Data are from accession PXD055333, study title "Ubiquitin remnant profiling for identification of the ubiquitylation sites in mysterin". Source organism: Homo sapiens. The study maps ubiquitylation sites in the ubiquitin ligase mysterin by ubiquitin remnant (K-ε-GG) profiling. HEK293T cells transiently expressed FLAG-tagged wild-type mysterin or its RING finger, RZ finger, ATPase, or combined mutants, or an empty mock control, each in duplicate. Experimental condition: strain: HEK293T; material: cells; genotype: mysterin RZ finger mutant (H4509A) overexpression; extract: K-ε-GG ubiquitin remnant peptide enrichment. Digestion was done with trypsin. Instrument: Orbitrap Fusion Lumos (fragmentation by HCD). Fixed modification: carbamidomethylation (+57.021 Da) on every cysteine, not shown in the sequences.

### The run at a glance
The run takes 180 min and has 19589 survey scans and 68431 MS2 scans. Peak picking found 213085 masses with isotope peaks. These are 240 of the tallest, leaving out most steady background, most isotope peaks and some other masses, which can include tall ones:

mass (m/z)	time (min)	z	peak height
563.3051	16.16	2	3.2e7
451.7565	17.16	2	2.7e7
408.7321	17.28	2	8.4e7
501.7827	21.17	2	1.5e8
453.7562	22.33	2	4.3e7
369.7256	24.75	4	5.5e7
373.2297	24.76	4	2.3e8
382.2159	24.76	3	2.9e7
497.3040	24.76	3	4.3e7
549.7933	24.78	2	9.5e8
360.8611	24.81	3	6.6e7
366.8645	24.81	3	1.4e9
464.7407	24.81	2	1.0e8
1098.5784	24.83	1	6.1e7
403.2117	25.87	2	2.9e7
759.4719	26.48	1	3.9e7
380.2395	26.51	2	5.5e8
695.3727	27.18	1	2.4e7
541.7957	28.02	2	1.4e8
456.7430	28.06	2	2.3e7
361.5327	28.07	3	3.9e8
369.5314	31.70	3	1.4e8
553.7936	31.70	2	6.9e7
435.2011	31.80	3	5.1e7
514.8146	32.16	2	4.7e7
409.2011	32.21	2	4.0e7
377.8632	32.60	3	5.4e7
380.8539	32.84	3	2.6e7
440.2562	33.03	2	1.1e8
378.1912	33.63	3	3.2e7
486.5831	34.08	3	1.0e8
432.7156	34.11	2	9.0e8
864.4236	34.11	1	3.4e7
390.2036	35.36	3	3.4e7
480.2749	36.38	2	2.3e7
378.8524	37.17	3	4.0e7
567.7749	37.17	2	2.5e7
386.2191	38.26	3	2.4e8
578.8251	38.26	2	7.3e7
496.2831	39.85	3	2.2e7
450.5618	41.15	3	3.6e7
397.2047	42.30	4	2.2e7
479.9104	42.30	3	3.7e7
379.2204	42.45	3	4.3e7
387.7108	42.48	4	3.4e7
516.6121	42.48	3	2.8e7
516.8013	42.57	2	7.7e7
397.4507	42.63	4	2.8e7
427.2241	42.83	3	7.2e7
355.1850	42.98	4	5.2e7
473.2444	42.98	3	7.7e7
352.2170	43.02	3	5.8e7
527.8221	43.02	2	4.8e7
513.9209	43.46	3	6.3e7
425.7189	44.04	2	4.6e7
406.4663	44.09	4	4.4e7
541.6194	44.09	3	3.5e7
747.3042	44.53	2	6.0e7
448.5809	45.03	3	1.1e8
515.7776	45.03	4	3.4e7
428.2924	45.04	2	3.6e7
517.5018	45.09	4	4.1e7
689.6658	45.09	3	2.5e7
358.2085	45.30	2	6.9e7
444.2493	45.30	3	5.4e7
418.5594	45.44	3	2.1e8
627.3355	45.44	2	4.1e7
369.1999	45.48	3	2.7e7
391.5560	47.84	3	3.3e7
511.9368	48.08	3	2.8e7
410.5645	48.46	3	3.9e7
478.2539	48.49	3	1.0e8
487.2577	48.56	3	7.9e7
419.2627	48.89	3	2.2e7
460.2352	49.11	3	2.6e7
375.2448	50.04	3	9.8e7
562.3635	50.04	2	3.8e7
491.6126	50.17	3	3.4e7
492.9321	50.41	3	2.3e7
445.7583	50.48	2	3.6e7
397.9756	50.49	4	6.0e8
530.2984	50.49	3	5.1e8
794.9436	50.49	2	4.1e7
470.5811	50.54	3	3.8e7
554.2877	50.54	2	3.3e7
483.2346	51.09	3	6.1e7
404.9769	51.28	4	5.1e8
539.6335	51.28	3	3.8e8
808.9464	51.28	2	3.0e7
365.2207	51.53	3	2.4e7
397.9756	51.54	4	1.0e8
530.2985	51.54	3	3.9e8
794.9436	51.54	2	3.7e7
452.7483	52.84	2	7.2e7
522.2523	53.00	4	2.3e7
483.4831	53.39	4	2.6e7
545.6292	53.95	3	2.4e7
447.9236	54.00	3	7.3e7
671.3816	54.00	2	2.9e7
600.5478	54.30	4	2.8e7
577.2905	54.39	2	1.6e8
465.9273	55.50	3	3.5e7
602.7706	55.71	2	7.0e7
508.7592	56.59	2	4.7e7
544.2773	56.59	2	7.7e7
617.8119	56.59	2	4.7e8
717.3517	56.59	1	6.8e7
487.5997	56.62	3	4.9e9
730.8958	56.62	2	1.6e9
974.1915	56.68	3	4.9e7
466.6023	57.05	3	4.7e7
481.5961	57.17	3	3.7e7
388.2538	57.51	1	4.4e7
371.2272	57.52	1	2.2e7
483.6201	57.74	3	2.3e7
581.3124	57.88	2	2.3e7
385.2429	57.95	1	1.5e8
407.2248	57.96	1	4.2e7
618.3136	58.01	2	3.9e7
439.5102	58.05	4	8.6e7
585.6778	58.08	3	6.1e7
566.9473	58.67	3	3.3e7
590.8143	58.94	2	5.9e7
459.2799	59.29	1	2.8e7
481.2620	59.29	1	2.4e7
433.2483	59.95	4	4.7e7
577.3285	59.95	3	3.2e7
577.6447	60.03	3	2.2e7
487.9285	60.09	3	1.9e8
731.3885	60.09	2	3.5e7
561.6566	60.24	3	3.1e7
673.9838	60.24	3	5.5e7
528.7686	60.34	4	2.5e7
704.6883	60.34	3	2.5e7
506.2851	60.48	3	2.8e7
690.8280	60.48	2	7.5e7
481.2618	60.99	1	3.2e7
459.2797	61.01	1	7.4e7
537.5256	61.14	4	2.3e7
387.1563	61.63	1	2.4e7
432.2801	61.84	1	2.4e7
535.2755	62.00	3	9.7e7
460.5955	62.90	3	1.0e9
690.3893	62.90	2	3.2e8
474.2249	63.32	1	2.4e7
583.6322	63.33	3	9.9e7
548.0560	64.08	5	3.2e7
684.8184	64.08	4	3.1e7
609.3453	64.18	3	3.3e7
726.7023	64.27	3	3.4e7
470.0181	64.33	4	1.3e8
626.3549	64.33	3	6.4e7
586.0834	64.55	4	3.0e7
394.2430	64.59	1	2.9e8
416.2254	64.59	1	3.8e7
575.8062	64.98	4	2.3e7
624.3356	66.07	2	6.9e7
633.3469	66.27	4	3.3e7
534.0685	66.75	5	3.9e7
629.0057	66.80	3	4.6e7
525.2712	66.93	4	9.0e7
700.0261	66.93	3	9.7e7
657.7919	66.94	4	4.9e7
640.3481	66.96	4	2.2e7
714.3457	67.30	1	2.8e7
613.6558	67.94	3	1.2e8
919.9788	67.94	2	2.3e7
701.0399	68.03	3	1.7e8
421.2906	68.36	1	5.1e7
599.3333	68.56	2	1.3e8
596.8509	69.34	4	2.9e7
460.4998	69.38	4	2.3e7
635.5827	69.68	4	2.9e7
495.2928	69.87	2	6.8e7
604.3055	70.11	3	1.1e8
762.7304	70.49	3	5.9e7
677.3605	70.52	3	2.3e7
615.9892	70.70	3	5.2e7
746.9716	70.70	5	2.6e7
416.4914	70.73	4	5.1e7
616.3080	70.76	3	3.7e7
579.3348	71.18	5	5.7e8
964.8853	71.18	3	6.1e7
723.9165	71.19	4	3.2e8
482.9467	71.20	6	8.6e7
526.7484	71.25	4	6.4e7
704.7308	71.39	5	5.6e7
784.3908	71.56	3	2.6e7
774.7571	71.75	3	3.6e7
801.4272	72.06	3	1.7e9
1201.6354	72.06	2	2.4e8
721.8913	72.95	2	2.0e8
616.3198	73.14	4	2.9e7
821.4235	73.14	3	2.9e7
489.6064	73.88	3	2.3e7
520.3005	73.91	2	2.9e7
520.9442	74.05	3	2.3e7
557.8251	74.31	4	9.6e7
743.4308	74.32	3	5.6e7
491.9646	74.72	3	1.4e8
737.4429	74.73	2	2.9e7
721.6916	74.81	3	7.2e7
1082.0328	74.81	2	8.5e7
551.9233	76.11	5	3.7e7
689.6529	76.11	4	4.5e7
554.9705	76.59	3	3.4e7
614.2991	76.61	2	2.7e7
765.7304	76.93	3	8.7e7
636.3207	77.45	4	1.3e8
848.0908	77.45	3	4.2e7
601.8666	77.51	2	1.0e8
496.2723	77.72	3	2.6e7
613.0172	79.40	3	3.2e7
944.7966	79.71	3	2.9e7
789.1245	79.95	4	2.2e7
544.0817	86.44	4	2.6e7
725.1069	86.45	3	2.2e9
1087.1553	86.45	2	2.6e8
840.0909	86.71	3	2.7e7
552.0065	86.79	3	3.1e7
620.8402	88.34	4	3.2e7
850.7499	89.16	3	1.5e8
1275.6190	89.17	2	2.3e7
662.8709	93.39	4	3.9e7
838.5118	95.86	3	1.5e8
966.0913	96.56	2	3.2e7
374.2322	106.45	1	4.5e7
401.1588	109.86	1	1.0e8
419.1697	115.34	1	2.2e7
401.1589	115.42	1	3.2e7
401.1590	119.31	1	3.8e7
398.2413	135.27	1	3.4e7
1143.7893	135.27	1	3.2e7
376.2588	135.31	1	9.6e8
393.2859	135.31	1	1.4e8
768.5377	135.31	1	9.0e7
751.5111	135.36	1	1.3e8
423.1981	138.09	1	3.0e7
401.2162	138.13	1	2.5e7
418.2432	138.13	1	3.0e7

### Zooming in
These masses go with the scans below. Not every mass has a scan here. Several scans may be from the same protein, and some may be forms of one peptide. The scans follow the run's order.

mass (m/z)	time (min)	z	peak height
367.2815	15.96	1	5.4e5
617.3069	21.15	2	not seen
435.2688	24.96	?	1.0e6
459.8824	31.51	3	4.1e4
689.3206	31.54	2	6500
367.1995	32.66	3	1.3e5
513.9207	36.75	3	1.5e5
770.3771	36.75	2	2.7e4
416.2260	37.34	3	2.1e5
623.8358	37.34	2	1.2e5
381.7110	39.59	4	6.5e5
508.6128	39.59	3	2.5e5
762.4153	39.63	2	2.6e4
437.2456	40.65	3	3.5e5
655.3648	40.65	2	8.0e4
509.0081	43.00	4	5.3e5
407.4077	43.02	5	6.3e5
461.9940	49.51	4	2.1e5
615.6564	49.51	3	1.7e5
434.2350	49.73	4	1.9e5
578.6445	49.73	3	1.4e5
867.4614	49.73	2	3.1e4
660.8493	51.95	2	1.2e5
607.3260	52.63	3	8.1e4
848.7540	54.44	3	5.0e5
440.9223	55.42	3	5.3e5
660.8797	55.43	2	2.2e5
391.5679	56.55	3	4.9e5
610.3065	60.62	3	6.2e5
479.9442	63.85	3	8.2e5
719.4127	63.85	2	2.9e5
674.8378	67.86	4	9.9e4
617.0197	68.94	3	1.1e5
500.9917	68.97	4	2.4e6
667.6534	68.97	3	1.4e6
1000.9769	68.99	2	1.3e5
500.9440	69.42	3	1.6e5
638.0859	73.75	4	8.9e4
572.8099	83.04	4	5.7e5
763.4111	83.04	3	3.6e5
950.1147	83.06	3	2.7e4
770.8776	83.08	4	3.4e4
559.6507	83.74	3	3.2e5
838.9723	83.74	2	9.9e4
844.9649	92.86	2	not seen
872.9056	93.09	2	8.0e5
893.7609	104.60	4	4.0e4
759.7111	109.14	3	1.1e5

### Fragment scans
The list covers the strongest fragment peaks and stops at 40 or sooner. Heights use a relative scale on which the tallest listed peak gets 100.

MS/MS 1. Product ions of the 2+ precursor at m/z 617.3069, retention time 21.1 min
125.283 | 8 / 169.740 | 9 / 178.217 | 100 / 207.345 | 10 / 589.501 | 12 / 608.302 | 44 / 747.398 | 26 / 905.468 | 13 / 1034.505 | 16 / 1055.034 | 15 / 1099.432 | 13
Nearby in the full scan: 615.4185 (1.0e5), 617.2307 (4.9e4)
Fragment annotation:
608.302: prec-H2O^2+
747.398: y6
905.468: y8
1034.505: y9
Best hit: QAESASEAAK[+114.0429]K
Certainty: 0.80
Also possible: QAESASEAAKK[+114.0429], 0.10
Positional isomers that this scan does not fully resolve.

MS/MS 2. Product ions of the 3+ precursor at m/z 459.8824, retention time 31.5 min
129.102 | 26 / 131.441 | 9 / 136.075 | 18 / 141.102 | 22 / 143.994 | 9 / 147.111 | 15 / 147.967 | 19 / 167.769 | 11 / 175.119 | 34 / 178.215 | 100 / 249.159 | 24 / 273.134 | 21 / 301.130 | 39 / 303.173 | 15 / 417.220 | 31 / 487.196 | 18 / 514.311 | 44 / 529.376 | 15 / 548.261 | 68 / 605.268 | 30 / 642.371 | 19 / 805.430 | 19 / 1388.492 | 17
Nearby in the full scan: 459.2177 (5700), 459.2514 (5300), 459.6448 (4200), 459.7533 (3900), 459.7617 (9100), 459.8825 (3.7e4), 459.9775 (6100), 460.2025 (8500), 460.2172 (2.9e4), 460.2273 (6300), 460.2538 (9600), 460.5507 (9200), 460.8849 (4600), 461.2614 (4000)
Fragment annotation:
136.075: Imm-Y
175.119: y1
273.134: a2
301.130: b2
303.173: y2
417.220: y3
487.196: b4
548.261: y4
Best hit: HYGETK[+114.0429]MNQR
Certainty: 0.99

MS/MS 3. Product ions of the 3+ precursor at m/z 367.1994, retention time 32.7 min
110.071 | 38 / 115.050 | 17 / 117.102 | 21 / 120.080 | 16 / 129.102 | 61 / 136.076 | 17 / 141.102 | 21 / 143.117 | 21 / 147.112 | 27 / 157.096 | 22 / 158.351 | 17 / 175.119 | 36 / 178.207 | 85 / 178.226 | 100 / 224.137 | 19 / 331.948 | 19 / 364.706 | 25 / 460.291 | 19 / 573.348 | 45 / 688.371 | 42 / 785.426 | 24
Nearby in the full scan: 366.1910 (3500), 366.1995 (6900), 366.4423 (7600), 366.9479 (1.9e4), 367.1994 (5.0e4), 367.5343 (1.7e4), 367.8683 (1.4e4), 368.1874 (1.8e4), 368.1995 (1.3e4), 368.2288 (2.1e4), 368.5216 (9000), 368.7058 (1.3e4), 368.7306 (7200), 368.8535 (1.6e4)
Fragment annotation: -
Best hit: no reliable match

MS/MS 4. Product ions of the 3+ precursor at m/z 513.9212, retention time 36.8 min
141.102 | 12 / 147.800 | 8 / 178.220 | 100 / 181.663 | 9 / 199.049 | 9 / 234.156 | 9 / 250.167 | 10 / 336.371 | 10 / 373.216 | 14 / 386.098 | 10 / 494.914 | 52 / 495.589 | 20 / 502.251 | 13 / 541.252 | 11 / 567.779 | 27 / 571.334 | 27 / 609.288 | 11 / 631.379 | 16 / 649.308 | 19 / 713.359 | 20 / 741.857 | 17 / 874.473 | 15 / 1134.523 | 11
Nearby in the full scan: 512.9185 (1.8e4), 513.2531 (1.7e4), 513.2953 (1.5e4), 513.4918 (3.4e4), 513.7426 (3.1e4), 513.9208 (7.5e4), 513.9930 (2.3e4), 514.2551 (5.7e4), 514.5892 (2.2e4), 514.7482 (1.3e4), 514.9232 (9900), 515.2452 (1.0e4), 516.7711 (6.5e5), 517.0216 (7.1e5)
Fragment annotation:
250.167: y4-NH3^2+
373.216: y6^2+
502.251: y8^2+
567.779: y9^2+
631.379: y5
649.308: y10^2+
874.473: y7
Best hit: K[+114.0429]YMEENDQLKK
Certainty: 0.99

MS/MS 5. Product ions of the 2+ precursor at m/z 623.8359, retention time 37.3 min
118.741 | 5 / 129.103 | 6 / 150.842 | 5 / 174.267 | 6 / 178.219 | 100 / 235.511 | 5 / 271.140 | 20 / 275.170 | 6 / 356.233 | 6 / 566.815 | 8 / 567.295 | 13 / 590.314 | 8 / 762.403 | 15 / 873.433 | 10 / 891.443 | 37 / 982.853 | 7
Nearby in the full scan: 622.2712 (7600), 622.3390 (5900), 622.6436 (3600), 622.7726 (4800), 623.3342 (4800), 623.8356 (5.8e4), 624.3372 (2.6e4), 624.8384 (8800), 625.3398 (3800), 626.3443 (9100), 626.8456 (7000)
Fragment annotation:
129.103: y1-H2O
356.233: b2
567.295: y9^2+
590.314: y5
762.403: y7
873.433: y8-H2O
891.443: y8
Best hit: LK[+114.0429]ETAENSLK
Certainty: 0.90

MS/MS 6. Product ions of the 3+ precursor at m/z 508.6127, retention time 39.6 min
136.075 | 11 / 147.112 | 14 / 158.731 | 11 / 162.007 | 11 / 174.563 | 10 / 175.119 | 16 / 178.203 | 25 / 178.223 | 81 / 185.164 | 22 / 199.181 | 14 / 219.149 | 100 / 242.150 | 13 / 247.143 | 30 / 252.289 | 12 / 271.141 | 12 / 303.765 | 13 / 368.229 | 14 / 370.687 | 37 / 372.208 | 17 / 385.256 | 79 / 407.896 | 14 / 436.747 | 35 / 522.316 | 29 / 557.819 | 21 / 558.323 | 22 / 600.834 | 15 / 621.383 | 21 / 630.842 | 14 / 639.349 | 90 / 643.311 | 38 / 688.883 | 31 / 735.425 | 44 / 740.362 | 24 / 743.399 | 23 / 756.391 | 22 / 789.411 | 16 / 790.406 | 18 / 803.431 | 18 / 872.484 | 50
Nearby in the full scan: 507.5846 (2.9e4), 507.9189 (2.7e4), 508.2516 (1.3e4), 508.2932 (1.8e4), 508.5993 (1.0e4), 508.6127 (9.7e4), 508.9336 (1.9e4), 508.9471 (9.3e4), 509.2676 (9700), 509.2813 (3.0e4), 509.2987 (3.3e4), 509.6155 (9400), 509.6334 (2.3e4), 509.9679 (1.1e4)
Fragment annotation:
136.075: Imm-Y
175.119: y1
219.149: a2
247.143: b2
368.229: y3-NH3
385.256: y3
436.747: y7^2+
522.316: y4
557.819: y8^2+
558.323: y8^2+ M+1
621.383: y5
630.842: y9-NH3^2+
639.349: y9^2+
688.883: y10^2+
735.425: y6
789.411: b5
872.484: y7
Best hit: FVYK[+114.0429]HNVHPLR
Certainty: 0.99

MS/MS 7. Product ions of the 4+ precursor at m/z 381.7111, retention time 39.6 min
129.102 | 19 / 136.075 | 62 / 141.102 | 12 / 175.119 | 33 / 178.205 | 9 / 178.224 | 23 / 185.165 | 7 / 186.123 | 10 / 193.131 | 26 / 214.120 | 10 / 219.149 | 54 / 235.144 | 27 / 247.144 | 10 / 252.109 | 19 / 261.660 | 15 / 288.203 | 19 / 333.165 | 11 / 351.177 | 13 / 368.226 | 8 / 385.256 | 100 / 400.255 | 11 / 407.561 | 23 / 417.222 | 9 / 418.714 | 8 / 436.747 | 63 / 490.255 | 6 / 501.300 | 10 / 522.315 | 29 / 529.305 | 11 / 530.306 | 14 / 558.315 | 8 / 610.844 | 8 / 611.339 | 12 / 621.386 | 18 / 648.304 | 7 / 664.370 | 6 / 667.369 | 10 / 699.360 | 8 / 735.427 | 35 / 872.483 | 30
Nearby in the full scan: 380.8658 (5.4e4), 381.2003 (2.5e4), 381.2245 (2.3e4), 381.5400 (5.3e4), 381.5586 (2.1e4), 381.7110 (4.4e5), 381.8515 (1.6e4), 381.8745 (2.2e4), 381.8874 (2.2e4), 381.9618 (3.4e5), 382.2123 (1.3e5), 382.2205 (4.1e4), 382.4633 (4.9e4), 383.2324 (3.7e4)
The same neutral mass as scan 6, in a different charge state and at about the same time. Recurring here: scan 6's b2, y1, y3, y4, y5, y6, y7 and y7^2+.
Fragment annotation:
136.075: Imm-Y
175.119: y1
186.123: internal-NV-CO
193.131: y3^2+
214.120: internal-NV
219.149: a2
247.144: b2
252.109: internal-HN
261.660: y4^2+
288.203: y2
351.177: internal-HNV
368.226: y3-NH3
385.256: y3
436.747: y7^2+
522.315: y4
621.386: y5
735.427: y6
872.483: y7
Best hit: FVYK[+114.0429]HNVHPLR
Certainty: 0.99

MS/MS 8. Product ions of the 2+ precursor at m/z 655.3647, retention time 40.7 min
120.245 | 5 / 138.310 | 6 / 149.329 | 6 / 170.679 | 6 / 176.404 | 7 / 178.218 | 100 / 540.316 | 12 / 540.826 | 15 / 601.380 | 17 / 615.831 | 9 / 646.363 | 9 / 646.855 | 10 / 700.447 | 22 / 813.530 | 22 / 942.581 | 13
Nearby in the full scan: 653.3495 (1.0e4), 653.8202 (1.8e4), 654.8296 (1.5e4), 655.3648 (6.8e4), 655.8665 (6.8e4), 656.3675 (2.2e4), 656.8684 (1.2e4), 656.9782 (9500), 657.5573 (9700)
Fragment annotation:
540.316: y8^2+
601.380: y4
646.363: prec-H2O^2+
646.855: prec-NH3^2+
700.447: y5
813.530: y6
942.581: y7
Best hit: ETHEIVALK[+114.0429]R
Certainty: 0.99

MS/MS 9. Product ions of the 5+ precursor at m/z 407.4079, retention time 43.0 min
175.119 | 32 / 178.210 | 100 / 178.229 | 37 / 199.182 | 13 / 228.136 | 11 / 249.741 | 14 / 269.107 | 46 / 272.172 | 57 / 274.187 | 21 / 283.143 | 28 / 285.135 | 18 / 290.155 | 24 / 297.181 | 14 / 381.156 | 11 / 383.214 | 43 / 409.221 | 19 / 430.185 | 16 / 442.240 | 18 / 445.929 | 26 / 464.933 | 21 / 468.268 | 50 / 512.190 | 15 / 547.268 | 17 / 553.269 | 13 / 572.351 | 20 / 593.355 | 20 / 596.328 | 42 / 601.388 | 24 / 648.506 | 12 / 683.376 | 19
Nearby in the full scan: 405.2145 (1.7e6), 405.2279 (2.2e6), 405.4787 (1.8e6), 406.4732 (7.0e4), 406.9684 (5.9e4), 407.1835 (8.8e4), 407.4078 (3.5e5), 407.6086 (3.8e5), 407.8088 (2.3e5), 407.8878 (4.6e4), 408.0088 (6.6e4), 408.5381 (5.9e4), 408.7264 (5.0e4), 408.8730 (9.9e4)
Fragment annotation:
175.119: y1
269.107: b2
274.187: y2
290.155: y5-NH3^2+
442.240: internal-GLRD
445.929: y10^3+
464.933: y11^3+
468.268: y4
512.190: b4
596.328: y5
Best hit: MHQDEGLRDLK[+114.0429]QGHVR
Certainty: 0.99

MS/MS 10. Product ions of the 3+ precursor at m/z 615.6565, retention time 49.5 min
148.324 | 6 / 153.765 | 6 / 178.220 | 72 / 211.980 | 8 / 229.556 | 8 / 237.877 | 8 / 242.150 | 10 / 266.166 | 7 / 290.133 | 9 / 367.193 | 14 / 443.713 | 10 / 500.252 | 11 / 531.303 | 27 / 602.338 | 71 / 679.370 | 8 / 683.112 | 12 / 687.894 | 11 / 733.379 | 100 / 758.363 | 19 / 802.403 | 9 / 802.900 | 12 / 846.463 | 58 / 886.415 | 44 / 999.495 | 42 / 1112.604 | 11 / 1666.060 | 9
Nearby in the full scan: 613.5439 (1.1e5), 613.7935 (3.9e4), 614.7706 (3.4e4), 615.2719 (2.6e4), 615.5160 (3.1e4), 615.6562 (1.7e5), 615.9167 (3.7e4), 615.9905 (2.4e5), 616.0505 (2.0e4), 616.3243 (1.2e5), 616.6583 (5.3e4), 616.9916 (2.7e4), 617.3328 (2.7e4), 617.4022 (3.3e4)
Fragment annotation:
242.150: b2
367.193: y5^2+
443.713: b7^2+
500.252: b8^2+
531.303: y3
602.338: y4
733.379: y5
802.403: y12^2+
802.900: y12^2+ M+1
846.463: y6
886.415: b7
999.495: b8
Best hit: IQKEEEEILMANK[+114.0429]R
Certainty: 0.90

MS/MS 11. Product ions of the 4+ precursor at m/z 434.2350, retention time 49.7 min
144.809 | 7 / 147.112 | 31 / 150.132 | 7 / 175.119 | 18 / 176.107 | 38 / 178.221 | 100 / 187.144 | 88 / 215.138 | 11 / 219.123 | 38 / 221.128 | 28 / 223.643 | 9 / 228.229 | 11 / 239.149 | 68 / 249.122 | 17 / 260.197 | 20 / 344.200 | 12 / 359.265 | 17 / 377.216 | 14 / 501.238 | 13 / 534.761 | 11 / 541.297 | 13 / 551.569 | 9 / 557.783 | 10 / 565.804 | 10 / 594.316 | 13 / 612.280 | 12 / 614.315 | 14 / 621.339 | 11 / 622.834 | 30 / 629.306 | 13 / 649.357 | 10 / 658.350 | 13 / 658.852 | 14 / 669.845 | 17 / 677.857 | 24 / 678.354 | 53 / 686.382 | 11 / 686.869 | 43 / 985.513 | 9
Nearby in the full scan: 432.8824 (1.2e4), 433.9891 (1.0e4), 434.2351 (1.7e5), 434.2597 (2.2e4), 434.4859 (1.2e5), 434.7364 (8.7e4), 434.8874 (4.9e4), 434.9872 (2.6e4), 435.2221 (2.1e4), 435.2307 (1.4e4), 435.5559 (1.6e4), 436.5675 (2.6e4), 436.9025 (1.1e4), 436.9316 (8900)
Fragment annotation:
147.112: y1
221.128: a2
249.122: b2
260.197: y2
344.200: b3-H2O
359.265: y3
557.783: b8-NH3^2+
565.804: y8^2+
614.315: y9-NH3^2+
622.834: y9^2+
677.857: y10-H2O^2+
678.354: y10-NH3^2+
686.869: y10^2+
Best hit: FTIQNEK[+114.0429]REDVLK
Certainty: 0.99

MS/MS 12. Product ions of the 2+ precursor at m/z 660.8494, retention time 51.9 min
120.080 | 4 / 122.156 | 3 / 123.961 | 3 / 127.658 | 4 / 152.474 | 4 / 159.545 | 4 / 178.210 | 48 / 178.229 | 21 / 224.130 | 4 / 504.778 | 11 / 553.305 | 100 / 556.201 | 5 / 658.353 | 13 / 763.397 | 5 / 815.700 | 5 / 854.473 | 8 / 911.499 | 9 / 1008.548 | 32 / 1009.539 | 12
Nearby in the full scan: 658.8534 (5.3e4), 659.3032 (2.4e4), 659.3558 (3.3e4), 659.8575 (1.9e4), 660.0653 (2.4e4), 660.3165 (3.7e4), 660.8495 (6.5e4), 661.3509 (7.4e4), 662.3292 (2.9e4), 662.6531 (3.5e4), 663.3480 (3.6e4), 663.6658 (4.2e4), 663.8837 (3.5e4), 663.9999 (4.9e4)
Fragment annotation:
504.778: y10^2+
553.305: y11^2+
658.353: y6
854.473: y8
911.499: y9
1008.548: y10
Best hit: GSAPPGPVPEGSIR
Certainty: 0.90

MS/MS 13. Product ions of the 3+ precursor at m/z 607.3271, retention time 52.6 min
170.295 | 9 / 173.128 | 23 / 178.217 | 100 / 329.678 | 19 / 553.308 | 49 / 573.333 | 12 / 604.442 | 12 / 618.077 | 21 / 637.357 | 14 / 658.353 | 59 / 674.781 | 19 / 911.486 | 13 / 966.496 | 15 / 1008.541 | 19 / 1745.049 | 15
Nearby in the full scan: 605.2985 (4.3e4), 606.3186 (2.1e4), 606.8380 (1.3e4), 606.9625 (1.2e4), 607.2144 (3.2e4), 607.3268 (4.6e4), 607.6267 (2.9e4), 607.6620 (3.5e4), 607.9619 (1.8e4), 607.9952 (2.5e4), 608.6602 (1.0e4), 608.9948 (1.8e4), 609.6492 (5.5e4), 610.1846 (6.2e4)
Compared with scan 12, the neutral mass is about 499.28 Da heavier. Recurring here: scan 12's y6, y9, y10 and y11^2+.
Fragment annotation:
173.128: a2
329.678: y6^2+
553.308: y11^2+
658.353: y6
911.486: y9
966.496: b10
1008.541: y10
Best hit: SLGK[+114.0429]GSAPPGPVPEGSIR
Certainty: 0.90

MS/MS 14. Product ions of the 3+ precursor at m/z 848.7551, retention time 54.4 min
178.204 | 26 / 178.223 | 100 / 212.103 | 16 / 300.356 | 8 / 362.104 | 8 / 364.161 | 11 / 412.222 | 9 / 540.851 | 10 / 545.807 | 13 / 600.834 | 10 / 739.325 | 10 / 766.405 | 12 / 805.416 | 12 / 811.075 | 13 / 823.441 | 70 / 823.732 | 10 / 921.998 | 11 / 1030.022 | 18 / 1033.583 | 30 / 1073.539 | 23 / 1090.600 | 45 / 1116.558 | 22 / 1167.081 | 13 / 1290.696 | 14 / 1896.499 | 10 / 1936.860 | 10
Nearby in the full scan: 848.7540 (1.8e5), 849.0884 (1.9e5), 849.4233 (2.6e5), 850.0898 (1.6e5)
Fragment annotation:
212.103: b2
412.222: y7^2+
545.807: y10^2+
600.834: y11-H2O^2+
823.441: y7
1033.583: y9
1090.600: y10
1116.558: y19^2+
1167.081: y20^2+
Best hit: NPTSSSEFYK[+114.0429]AQGPLPNQHSLK
Certainty: 0.60

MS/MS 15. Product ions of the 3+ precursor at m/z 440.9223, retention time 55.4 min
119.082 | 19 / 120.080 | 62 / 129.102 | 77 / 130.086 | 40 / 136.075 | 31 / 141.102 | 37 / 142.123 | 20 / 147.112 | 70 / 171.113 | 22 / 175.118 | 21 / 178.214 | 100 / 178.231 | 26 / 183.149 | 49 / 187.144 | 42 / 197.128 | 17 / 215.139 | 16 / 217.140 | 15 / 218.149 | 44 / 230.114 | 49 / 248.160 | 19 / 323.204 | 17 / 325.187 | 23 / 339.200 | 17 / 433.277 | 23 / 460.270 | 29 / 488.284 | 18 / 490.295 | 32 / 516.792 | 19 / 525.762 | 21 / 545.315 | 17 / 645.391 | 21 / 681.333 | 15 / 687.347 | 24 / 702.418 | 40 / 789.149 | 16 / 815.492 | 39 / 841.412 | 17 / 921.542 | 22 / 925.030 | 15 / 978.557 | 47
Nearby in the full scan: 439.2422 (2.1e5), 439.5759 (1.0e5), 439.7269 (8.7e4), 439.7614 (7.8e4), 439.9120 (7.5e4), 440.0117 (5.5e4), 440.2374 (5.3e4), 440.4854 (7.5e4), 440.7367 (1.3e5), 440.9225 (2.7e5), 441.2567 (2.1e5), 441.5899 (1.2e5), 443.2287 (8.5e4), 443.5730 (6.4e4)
Fragment annotation:
129.102: y1-H2O
130.086: y1-NH3
136.075: Imm-Y
147.112: y1
187.144: a2
197.128: b2-H2O
215.139: b2
218.149: y2
325.187: b3-H2O
460.270: y4
702.418: y5
815.492: y6
978.557: y7
Best hit: LTQYLK[+114.0429]EIAK
Certainty: 0.99

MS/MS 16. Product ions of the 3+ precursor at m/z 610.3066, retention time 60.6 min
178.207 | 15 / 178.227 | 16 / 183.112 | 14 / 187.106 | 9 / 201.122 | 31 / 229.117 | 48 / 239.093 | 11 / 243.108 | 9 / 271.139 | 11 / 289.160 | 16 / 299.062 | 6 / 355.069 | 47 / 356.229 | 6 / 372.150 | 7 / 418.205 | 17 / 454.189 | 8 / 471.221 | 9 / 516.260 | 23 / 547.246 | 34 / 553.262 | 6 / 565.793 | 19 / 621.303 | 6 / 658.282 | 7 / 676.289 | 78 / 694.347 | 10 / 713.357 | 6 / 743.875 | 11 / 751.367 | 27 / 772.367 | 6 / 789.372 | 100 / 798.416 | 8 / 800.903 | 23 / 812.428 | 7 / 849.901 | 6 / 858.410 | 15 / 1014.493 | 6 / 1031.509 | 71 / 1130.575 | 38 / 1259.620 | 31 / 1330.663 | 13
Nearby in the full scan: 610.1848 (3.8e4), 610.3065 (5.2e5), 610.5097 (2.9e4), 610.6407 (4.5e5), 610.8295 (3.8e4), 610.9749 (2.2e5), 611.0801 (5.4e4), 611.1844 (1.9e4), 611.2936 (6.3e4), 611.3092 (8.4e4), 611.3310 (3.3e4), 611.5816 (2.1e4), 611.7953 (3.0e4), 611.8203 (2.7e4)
Fragment annotation:
201.122: a2
229.117: b2
243.108: internal-GNA
271.139: internal-VGN
289.160: y2
356.229: internal-K[+114.0429]L
372.150: internal-GNAE
418.205: y3
516.260: y7^2+
547.246: y4
553.262: b6-NH3
565.793: y8^2+
621.303: y9-H2O^2+
658.282: y5-H2O
676.289: y5
751.367: y12^2+
789.372: y6
800.903: y13^2+
849.901: y14-NH3^2+
858.410: y14^2+
1014.493: y7-NH3
1031.509: y7
1130.575: y8
1259.620: y9
1330.663: y10
Best hit: LDVGNAEVK[+114.0429]LEEENR
Certainty: 0.99

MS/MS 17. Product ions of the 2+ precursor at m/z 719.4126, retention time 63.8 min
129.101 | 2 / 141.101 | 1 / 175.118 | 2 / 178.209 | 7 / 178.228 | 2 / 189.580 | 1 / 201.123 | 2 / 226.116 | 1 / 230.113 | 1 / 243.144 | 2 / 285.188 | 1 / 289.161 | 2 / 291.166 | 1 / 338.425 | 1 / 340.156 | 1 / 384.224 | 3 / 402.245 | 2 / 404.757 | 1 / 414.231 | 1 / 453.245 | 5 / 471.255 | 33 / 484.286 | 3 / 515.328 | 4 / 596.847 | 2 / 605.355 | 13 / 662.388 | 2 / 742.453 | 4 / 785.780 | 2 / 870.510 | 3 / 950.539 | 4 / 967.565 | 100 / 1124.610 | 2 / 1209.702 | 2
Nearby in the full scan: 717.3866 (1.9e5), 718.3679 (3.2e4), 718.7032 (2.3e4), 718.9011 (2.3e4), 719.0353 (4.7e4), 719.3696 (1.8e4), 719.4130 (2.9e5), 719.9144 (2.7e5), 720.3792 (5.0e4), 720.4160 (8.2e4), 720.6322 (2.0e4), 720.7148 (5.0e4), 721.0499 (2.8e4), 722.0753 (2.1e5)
Fragment annotation:
175.118: y1
201.123: a2
226.116: internal-PQ
289.161: y2
402.245: y3
453.245: b3-H2O
471.255: b3
484.286: y8^2+
515.328: y4
596.847: y9-NH3^2+
605.355: y9^2+
742.453: y6
870.510: y7
950.539: y8-NH3
967.565: y8
1209.702: y9
Best hit: DLK[+114.0429]PQNLLINR
Certainty: 0.99

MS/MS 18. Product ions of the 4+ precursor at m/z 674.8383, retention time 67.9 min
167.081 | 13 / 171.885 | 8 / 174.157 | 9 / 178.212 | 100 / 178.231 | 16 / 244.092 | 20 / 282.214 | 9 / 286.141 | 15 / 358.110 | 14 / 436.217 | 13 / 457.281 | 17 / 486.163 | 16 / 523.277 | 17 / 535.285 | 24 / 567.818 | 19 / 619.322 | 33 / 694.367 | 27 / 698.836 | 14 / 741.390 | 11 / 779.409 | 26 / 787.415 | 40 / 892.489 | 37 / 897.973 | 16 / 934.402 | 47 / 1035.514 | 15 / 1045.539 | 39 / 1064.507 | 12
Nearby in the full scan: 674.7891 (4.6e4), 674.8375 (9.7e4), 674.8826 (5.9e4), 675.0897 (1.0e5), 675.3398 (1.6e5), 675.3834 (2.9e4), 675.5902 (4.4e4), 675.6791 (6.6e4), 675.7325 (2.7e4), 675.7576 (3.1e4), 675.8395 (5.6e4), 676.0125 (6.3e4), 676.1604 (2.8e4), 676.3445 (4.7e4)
Fragment annotation: -
Best hit: no peptide assigned

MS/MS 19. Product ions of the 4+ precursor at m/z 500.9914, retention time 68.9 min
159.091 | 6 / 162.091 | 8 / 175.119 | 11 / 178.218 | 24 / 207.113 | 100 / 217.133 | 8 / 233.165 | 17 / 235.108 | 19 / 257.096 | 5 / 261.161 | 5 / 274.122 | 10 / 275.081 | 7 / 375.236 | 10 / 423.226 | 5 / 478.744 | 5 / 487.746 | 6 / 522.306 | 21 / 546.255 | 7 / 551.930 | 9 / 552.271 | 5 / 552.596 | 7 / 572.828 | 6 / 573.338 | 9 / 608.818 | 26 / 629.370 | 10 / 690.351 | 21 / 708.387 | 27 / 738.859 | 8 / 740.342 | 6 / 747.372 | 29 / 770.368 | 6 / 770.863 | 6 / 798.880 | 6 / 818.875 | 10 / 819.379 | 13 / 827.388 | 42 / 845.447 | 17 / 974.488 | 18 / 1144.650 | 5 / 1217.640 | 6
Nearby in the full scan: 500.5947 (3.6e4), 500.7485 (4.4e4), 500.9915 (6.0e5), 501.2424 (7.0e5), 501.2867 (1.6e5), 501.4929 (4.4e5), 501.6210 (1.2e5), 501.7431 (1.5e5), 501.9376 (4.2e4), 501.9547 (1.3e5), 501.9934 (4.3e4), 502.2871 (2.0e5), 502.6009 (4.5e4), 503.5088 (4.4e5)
Fragment annotation:
159.091: Imm-W
175.119: y1
207.113: a2
233.165: internal-FI-CO
235.108: b2
261.161: internal-FI
274.122: internal-IC
275.081: internal-CN
375.236: y3
423.226: y6^2+
478.744: y7-H2O^2+
487.746: y7^2+
522.306: y4
551.930: y11^3+
608.818: y8^2+
690.351: y9^2+
708.387: y5
738.859: y10-NH3^2+
747.372: y10^2+
818.875: y11-NH3^2+
819.379: y11-NH3^2+ M+1
827.388: y11^2+
845.447: y6
974.488: y7
Best hit: SFICNYK[+114.0429]EHWFTVR
Certainty: 0.99

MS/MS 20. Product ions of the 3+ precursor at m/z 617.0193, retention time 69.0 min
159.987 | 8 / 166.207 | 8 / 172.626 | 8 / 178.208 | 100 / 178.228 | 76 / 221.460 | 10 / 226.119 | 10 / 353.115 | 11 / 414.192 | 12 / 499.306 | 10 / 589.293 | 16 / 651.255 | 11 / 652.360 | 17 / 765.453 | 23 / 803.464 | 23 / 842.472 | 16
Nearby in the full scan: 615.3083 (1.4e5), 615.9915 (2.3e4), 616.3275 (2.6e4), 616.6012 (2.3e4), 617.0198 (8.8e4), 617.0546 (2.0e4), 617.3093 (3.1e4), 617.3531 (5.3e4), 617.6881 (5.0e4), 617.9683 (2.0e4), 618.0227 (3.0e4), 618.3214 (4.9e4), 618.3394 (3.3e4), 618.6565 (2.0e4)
Fragment annotation:
226.119: b2-H2O
652.360: y5
765.453: y6
803.464: y12^2+
842.472: b7
Best hit: DKDKELLK[+114.0429]LTQYLK
Certainty: 0.80
Also possible: DKDK[+114.0429]ELLKLTQYLK, 0.10
Positional isomers that this scan does not fully resolve.

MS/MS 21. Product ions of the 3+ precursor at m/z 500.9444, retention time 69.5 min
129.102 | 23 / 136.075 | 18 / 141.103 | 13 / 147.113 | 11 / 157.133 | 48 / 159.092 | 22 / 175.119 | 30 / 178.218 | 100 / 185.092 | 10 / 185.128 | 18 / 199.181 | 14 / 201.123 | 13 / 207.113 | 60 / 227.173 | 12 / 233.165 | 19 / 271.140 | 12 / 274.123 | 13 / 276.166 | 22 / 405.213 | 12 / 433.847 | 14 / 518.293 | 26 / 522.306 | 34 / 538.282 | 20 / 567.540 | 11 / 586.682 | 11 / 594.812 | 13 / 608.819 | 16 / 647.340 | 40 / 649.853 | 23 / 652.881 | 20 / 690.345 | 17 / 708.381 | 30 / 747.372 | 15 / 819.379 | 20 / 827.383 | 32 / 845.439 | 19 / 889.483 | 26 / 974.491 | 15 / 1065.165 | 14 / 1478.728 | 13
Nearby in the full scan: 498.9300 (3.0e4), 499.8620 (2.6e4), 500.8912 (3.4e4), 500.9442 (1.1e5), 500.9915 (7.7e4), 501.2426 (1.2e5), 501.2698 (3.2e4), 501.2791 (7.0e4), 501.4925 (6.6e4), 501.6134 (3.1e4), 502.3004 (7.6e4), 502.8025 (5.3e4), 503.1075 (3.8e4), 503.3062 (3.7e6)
Fragment annotation:
157.133: a2
159.092: Imm-W
175.119: y1
185.128: b2
276.166: y2
405.213: y3
518.293: y4
538.282: y7^2+
594.812: y8^2+
647.340: y5
649.853: y9-H2O^2+
889.483: y6
Best hit: ALQLWK[+114.0429]EIETR
Certainty: 0.99

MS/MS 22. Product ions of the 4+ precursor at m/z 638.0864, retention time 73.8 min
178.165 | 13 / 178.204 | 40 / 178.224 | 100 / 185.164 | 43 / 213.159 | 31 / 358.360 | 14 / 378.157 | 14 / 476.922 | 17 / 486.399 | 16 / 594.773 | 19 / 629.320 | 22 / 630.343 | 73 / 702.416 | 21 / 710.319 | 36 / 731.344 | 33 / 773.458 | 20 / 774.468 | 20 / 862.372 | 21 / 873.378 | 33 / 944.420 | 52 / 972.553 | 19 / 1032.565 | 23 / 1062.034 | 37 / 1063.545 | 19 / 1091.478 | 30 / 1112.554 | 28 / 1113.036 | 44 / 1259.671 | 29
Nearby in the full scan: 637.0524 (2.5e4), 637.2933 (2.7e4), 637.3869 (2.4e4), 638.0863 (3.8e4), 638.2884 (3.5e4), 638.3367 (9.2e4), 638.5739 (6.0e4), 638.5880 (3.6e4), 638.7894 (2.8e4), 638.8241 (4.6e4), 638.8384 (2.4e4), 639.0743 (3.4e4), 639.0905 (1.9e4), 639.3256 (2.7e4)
Fragment annotation:
185.164: a2
213.159: b2
702.416: y5
773.458: y6
972.553: y8
1062.034: y19^2+
1112.554: y20^2+
Best hit: IVITGDADIDHDQALAQAIK[+114.0429]EAK
Certainty: 0.80
Also possible: IVITGDADIDHDQALAQAIKEAK[+114.0429], 0.05
Positional isomers that this scan does not fully resolve.

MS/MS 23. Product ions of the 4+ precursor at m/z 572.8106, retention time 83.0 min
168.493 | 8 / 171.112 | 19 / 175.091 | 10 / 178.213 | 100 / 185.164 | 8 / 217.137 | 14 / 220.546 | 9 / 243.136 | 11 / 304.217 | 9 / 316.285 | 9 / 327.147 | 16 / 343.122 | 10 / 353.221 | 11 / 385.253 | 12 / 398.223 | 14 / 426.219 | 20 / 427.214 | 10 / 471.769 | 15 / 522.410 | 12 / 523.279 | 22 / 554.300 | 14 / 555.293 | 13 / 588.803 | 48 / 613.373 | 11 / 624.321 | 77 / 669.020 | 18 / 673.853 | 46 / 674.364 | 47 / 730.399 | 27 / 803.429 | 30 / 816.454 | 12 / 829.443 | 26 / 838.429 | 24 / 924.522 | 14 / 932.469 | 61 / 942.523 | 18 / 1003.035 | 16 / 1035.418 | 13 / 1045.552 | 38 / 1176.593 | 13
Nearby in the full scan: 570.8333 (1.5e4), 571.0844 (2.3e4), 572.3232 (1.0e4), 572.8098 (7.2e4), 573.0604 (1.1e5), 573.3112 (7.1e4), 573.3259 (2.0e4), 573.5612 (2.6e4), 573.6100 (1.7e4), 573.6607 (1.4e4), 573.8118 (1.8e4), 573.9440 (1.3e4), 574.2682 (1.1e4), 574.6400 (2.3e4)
Fragment annotation:
171.112: b2
243.136: internal-EL
353.221: b4-H2O
471.769: b8^2+
523.279: y8^2+
588.803: y9^2+
613.373: b5
624.321: y10^2+
669.020: y16^3+
673.853: y11^2+
730.399: y12^2+
803.429: y6
829.443: b7
838.429: y14^2+
924.522: b8-H2O
932.469: y7
942.523: b8
1003.035: y16^2+
1045.552: y8
1176.593: y9
Best hit: IGISK[+114.0429]SELVAMLEEEELRK
Certainty: 0.99

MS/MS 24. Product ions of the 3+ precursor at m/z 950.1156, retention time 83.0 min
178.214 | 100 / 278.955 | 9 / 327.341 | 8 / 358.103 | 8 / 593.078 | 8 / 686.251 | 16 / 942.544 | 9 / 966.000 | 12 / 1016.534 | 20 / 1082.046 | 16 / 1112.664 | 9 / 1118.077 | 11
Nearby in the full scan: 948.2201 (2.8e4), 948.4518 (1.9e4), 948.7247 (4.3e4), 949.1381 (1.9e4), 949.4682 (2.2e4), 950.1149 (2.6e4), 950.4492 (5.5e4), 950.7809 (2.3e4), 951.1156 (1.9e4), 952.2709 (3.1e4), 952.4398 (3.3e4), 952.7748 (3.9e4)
Fragment annotation:
358.103: b3
686.251: b6
966.000: y17^2+
1016.534: y18^2+
1082.046: y19^2+
Best hit: [-17.0265]-QDMEQAMTSSEMANSLGLPALK[+114.0429]DRK
Certainty: 0.55
Also possible: [-17.0265]-QDMEQAMTSSEMANSLGLPALKDRK[+114.0429], 0.05
Positional isomers that this scan does not fully resolve.

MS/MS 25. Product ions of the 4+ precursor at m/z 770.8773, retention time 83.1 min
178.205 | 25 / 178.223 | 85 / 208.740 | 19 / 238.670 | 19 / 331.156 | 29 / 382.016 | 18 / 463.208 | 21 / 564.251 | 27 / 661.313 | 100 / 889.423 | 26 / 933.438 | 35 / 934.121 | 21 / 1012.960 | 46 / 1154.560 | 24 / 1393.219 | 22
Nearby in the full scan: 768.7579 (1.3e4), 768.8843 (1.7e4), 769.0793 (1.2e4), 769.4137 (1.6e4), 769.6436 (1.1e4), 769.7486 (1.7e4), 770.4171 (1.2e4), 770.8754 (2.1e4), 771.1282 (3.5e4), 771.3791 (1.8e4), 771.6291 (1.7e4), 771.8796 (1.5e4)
Fragment annotation:
331.156: y6^2+
463.208: y4
564.251: y5
661.313: y6
889.423: y8
933.438: y16-NH3^2+
1012.960: y17-H2O^2+
Best hit: LGIPQK[+114.0429]SLSCSEEFKELMDLPTCGAR
Certainty: 0.30
Also possible: LGIPQKSLSCSEEFK[+114.0429]ELMDLPTCGAR, 0.30
Positional isomers that this scan does not fully resolve.

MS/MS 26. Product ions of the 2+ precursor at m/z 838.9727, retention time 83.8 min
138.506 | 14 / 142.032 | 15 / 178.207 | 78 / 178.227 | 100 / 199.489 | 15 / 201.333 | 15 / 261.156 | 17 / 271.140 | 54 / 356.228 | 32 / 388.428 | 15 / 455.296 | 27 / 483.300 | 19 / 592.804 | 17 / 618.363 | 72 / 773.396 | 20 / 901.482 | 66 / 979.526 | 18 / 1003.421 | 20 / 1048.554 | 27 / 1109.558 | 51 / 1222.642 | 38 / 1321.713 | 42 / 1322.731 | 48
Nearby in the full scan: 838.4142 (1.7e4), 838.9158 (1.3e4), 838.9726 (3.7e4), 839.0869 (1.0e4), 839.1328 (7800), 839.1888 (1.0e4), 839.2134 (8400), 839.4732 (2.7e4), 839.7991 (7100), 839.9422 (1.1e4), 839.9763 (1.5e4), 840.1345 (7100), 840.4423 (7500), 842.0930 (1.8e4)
Fragment annotation:
261.156: y3
356.228: b2
455.296: b3
618.363: y6
1109.558: y11
1222.642: y12
1321.713: y13
Best hit: LK[+114.0429]VLGTAFDPFLGGK
Certainty: 0.90

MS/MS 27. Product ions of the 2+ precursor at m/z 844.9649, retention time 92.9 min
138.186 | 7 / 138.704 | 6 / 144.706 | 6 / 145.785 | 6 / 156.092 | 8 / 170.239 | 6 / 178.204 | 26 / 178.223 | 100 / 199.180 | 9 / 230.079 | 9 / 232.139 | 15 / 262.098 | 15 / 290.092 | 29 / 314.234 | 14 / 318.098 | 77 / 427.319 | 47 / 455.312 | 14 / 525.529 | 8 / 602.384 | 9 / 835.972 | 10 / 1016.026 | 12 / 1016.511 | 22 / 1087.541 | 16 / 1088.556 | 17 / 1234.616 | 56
Fragment annotation: -
Best hit: none found

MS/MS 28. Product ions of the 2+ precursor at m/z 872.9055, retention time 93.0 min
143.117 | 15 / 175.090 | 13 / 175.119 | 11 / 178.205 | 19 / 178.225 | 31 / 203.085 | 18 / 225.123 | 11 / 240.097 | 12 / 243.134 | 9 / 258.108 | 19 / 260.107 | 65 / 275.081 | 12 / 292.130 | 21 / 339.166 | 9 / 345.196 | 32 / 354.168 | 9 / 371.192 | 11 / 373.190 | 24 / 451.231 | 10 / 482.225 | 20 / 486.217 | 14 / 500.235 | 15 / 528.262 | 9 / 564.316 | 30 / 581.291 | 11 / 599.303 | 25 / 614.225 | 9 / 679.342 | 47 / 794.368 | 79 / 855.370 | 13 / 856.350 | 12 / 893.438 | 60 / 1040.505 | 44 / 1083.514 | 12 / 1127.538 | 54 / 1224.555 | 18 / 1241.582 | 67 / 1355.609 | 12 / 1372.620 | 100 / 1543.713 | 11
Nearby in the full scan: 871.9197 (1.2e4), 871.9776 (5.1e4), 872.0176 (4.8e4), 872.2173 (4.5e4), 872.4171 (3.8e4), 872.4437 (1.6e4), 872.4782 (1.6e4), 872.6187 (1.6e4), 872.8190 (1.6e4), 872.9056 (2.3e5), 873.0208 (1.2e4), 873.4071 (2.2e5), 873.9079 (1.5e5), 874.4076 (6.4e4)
Fragment annotation: -
Best hit: none found

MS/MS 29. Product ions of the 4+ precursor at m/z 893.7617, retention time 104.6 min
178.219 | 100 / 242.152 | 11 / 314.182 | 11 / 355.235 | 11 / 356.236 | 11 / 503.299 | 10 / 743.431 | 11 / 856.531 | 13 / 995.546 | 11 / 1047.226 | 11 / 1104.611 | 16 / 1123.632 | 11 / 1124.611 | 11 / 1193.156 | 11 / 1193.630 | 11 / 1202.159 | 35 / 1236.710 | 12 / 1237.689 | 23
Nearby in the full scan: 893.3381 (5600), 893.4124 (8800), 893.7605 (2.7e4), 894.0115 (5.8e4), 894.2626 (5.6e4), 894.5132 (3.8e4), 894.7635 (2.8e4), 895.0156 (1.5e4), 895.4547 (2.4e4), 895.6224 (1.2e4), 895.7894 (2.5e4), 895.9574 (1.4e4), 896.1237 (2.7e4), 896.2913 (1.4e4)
Fragment annotation:
242.152: internal-LQ
314.182: internal-K[+114.0429]A
355.235: b3
503.299: internal-FLK[+114.0429]
743.431: b6
856.531: b7
995.546: y9
1123.632: y10
1193.156: y22-H2O^2+
1193.630: y22-NH3^2+
1202.159: y22^2+
1236.710: y11
1237.689: y23^2+
Best hit: LLQQLFLK[+114.0429]APVNTAELTDLLIQQNHIGSVIK
Certainty: 0.90

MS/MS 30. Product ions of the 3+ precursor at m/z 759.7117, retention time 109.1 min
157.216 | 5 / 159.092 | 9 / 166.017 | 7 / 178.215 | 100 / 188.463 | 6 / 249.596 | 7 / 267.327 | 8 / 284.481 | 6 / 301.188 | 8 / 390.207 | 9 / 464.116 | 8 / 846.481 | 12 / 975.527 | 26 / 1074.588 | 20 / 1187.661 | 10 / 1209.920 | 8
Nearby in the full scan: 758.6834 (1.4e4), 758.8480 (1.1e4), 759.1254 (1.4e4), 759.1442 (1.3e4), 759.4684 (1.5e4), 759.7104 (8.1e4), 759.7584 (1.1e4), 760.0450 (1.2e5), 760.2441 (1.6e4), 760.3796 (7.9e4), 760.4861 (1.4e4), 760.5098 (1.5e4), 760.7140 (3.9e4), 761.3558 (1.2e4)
Fragment annotation:
159.092: Imm-W
390.207: y3
846.481: y6
975.527: y7
1074.588: y8
1187.661: y9
Best hit: GTGLDEAMEWLVETLK[+114.0429]SRQ
Certainty: 0.90

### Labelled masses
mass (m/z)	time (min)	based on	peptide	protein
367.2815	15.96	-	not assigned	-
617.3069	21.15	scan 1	QAESASEAAK[+114.0429]K (site uncertain)	BCAP31
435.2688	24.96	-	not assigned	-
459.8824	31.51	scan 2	HYGETK[+114.0429]MNQR	CENPE
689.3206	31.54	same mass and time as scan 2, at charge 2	HYGETK[+114.0429]MNQR	CENPE
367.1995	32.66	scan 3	not assigned	-
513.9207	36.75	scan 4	K[+114.0429]YMEENDQLKK	BCAP31
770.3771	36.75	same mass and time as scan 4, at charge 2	K[+114.0429]YMEENDQLKK	BCAP31
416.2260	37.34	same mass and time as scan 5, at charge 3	LK[+114.0429]ETAENSLK	HSPH1
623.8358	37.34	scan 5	LK[+114.0429]ETAENSLK	HSPH1
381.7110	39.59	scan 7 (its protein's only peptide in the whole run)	FVYK[+114.0429]HNVHPLR	SLC35F6 (rests on one peptide)
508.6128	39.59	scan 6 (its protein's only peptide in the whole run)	FVYK[+114.0429]HNVHPLR	SLC35F6 (rests on one peptide)
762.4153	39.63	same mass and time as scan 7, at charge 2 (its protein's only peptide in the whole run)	FVYK[+114.0429]HNVHPLR	SLC35F6 (rests on one peptide)
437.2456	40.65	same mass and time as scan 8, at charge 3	ETHEIVALK[+114.0429]R	CDK5
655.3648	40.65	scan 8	ETHEIVALK[+114.0429]R	CDK5
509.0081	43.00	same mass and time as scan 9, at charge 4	MHQDEGLRDLK[+114.0429]QGHVR	AMOT
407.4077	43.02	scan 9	MHQDEGLRDLK[+114.0429]QGHVR	AMOT
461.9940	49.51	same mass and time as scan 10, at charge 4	IQKEEEEILMANK[+114.0429]R	AMOT
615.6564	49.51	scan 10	IQKEEEEILMANK[+114.0429]R	AMOT
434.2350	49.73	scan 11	FTIQNEK[+114.0429]REDVLK	PLSCR1
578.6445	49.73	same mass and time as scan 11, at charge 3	FTIQNEK[+114.0429]REDVLK	PLSCR1
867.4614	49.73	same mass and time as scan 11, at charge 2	FTIQNEK[+114.0429]REDVLK	PLSCR1
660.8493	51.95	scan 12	GSAPPGPVPEGSIR	GSTO1
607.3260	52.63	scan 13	SLGK[+114.0429]GSAPPGPVPEGSIR	GSTO1
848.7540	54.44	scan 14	NPTSSSEFYK[+114.0429]AQGPLPNQHSLK (uncertain)	AMOT, if the peptide is right
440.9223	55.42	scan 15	LTQYLK[+114.0429]EIAK	UBLCP1
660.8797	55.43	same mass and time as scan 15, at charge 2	LTQYLK[+114.0429]EIAK	UBLCP1
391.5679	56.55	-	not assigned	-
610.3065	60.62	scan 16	LDVGNAEVK[+114.0429]LEEENR	BCAP31
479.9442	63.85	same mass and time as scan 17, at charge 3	DLK[+114.0429]PQNLLINR	CDK5
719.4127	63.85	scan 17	DLK[+114.0429]PQNLLINR	CDK5
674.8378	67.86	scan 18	not assigned	-
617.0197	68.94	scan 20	DKDKELLK[+114.0429]LTQYLK (site uncertain)	UBLCP1
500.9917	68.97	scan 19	SFICNYK[+114.0429]EHWFTVR	ATXN3
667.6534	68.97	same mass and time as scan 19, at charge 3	SFICNYK[+114.0429]EHWFTVR	ATXN3
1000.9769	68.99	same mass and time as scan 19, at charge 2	SFICNYK[+114.0429]EHWFTVR	ATXN3
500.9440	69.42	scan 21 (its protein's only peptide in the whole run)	ALQLWK[+114.0429]EIETR	MOCS2 (rests on one peptide)
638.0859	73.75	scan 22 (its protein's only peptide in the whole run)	IVITGDADIDHDQALAQAIK[+114.0429]EAK (site uncertain)	EPB41L3 (rests on one peptide)
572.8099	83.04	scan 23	IGISK[+114.0429]SELVAMLEEEELRK	ARL1
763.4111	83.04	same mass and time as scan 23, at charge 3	IGISK[+114.0429]SELVAMLEEEELRK	ARL1
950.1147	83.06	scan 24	[-17.0265]-QDMEQAMTSSEMANSLGLPALK[+114.0429]DRK (uncertain)	ARL1, if the peptide is right
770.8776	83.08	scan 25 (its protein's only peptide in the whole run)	LGIPQK[+114.0429]SLSCSEEFKELMDLPTCGAR (only a guess)	MCM10, if the peptide is right (rests on one peptide)
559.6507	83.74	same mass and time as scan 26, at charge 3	LK[+114.0429]VLGTAFDPFLGGK	HSPH1
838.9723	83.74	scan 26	LK[+114.0429]VLGTAFDPFLGGK	HSPH1
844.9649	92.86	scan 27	not assigned	-
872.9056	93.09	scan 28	not assigned	-
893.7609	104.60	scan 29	LLQQLFLK[+114.0429]APVNTAELTDLLIQQNHIGSVIK	BCCIP
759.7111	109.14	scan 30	GTGLDEAMEWLVETLK[+114.0429]SRQ	ARL1

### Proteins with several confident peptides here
- Scans 1, 4 and 16: 3 peptides of B-cell receptor-associated protein 31 (BCAP31, P51572). These scans cover residues 139-159 and 168-182 of its 246 residues.
- Scans 5 and 26: 2 peptides of Heat shock protein 105 kDa (HSPH1, Q92598). These scans cover residues 125-134 and 220-234 of its 858 residues.
- Scans 8 and 17: 2 peptides of Cyclin-dependent kinase 5 (CDK5, Q00535). These scans cover residues 25-34 and 126-136 of its 292 residues.
- Scans 9 and 10: 2 peptides of Angiomotin (AMOT, Q4VCS5). These scans cover residues 157-172 and 727-740 of its 1084 residues. Scan 14 may belong here too.
- Scans 12 and 13: 2 peptides of Glutathione S-transferase omega-1 (GSTO1, P78417). These scans cover residues 8-25 of its 241 residues.
- Scans 15 and 20: 2 peptides of Ubiquitin-like domain-containing CTD phosphatase 1 (UBLCP1, Q8WVY7). These scans cover residues 279-296 of its 318 residues.
- Scans 23 and 30: 2 peptides of ADP-ribosylation factor-like protein 1 (ARL1, P40616). These scans cover residues 100-118 and 163-181 of its 181 residues. Scan 24 may belong here too.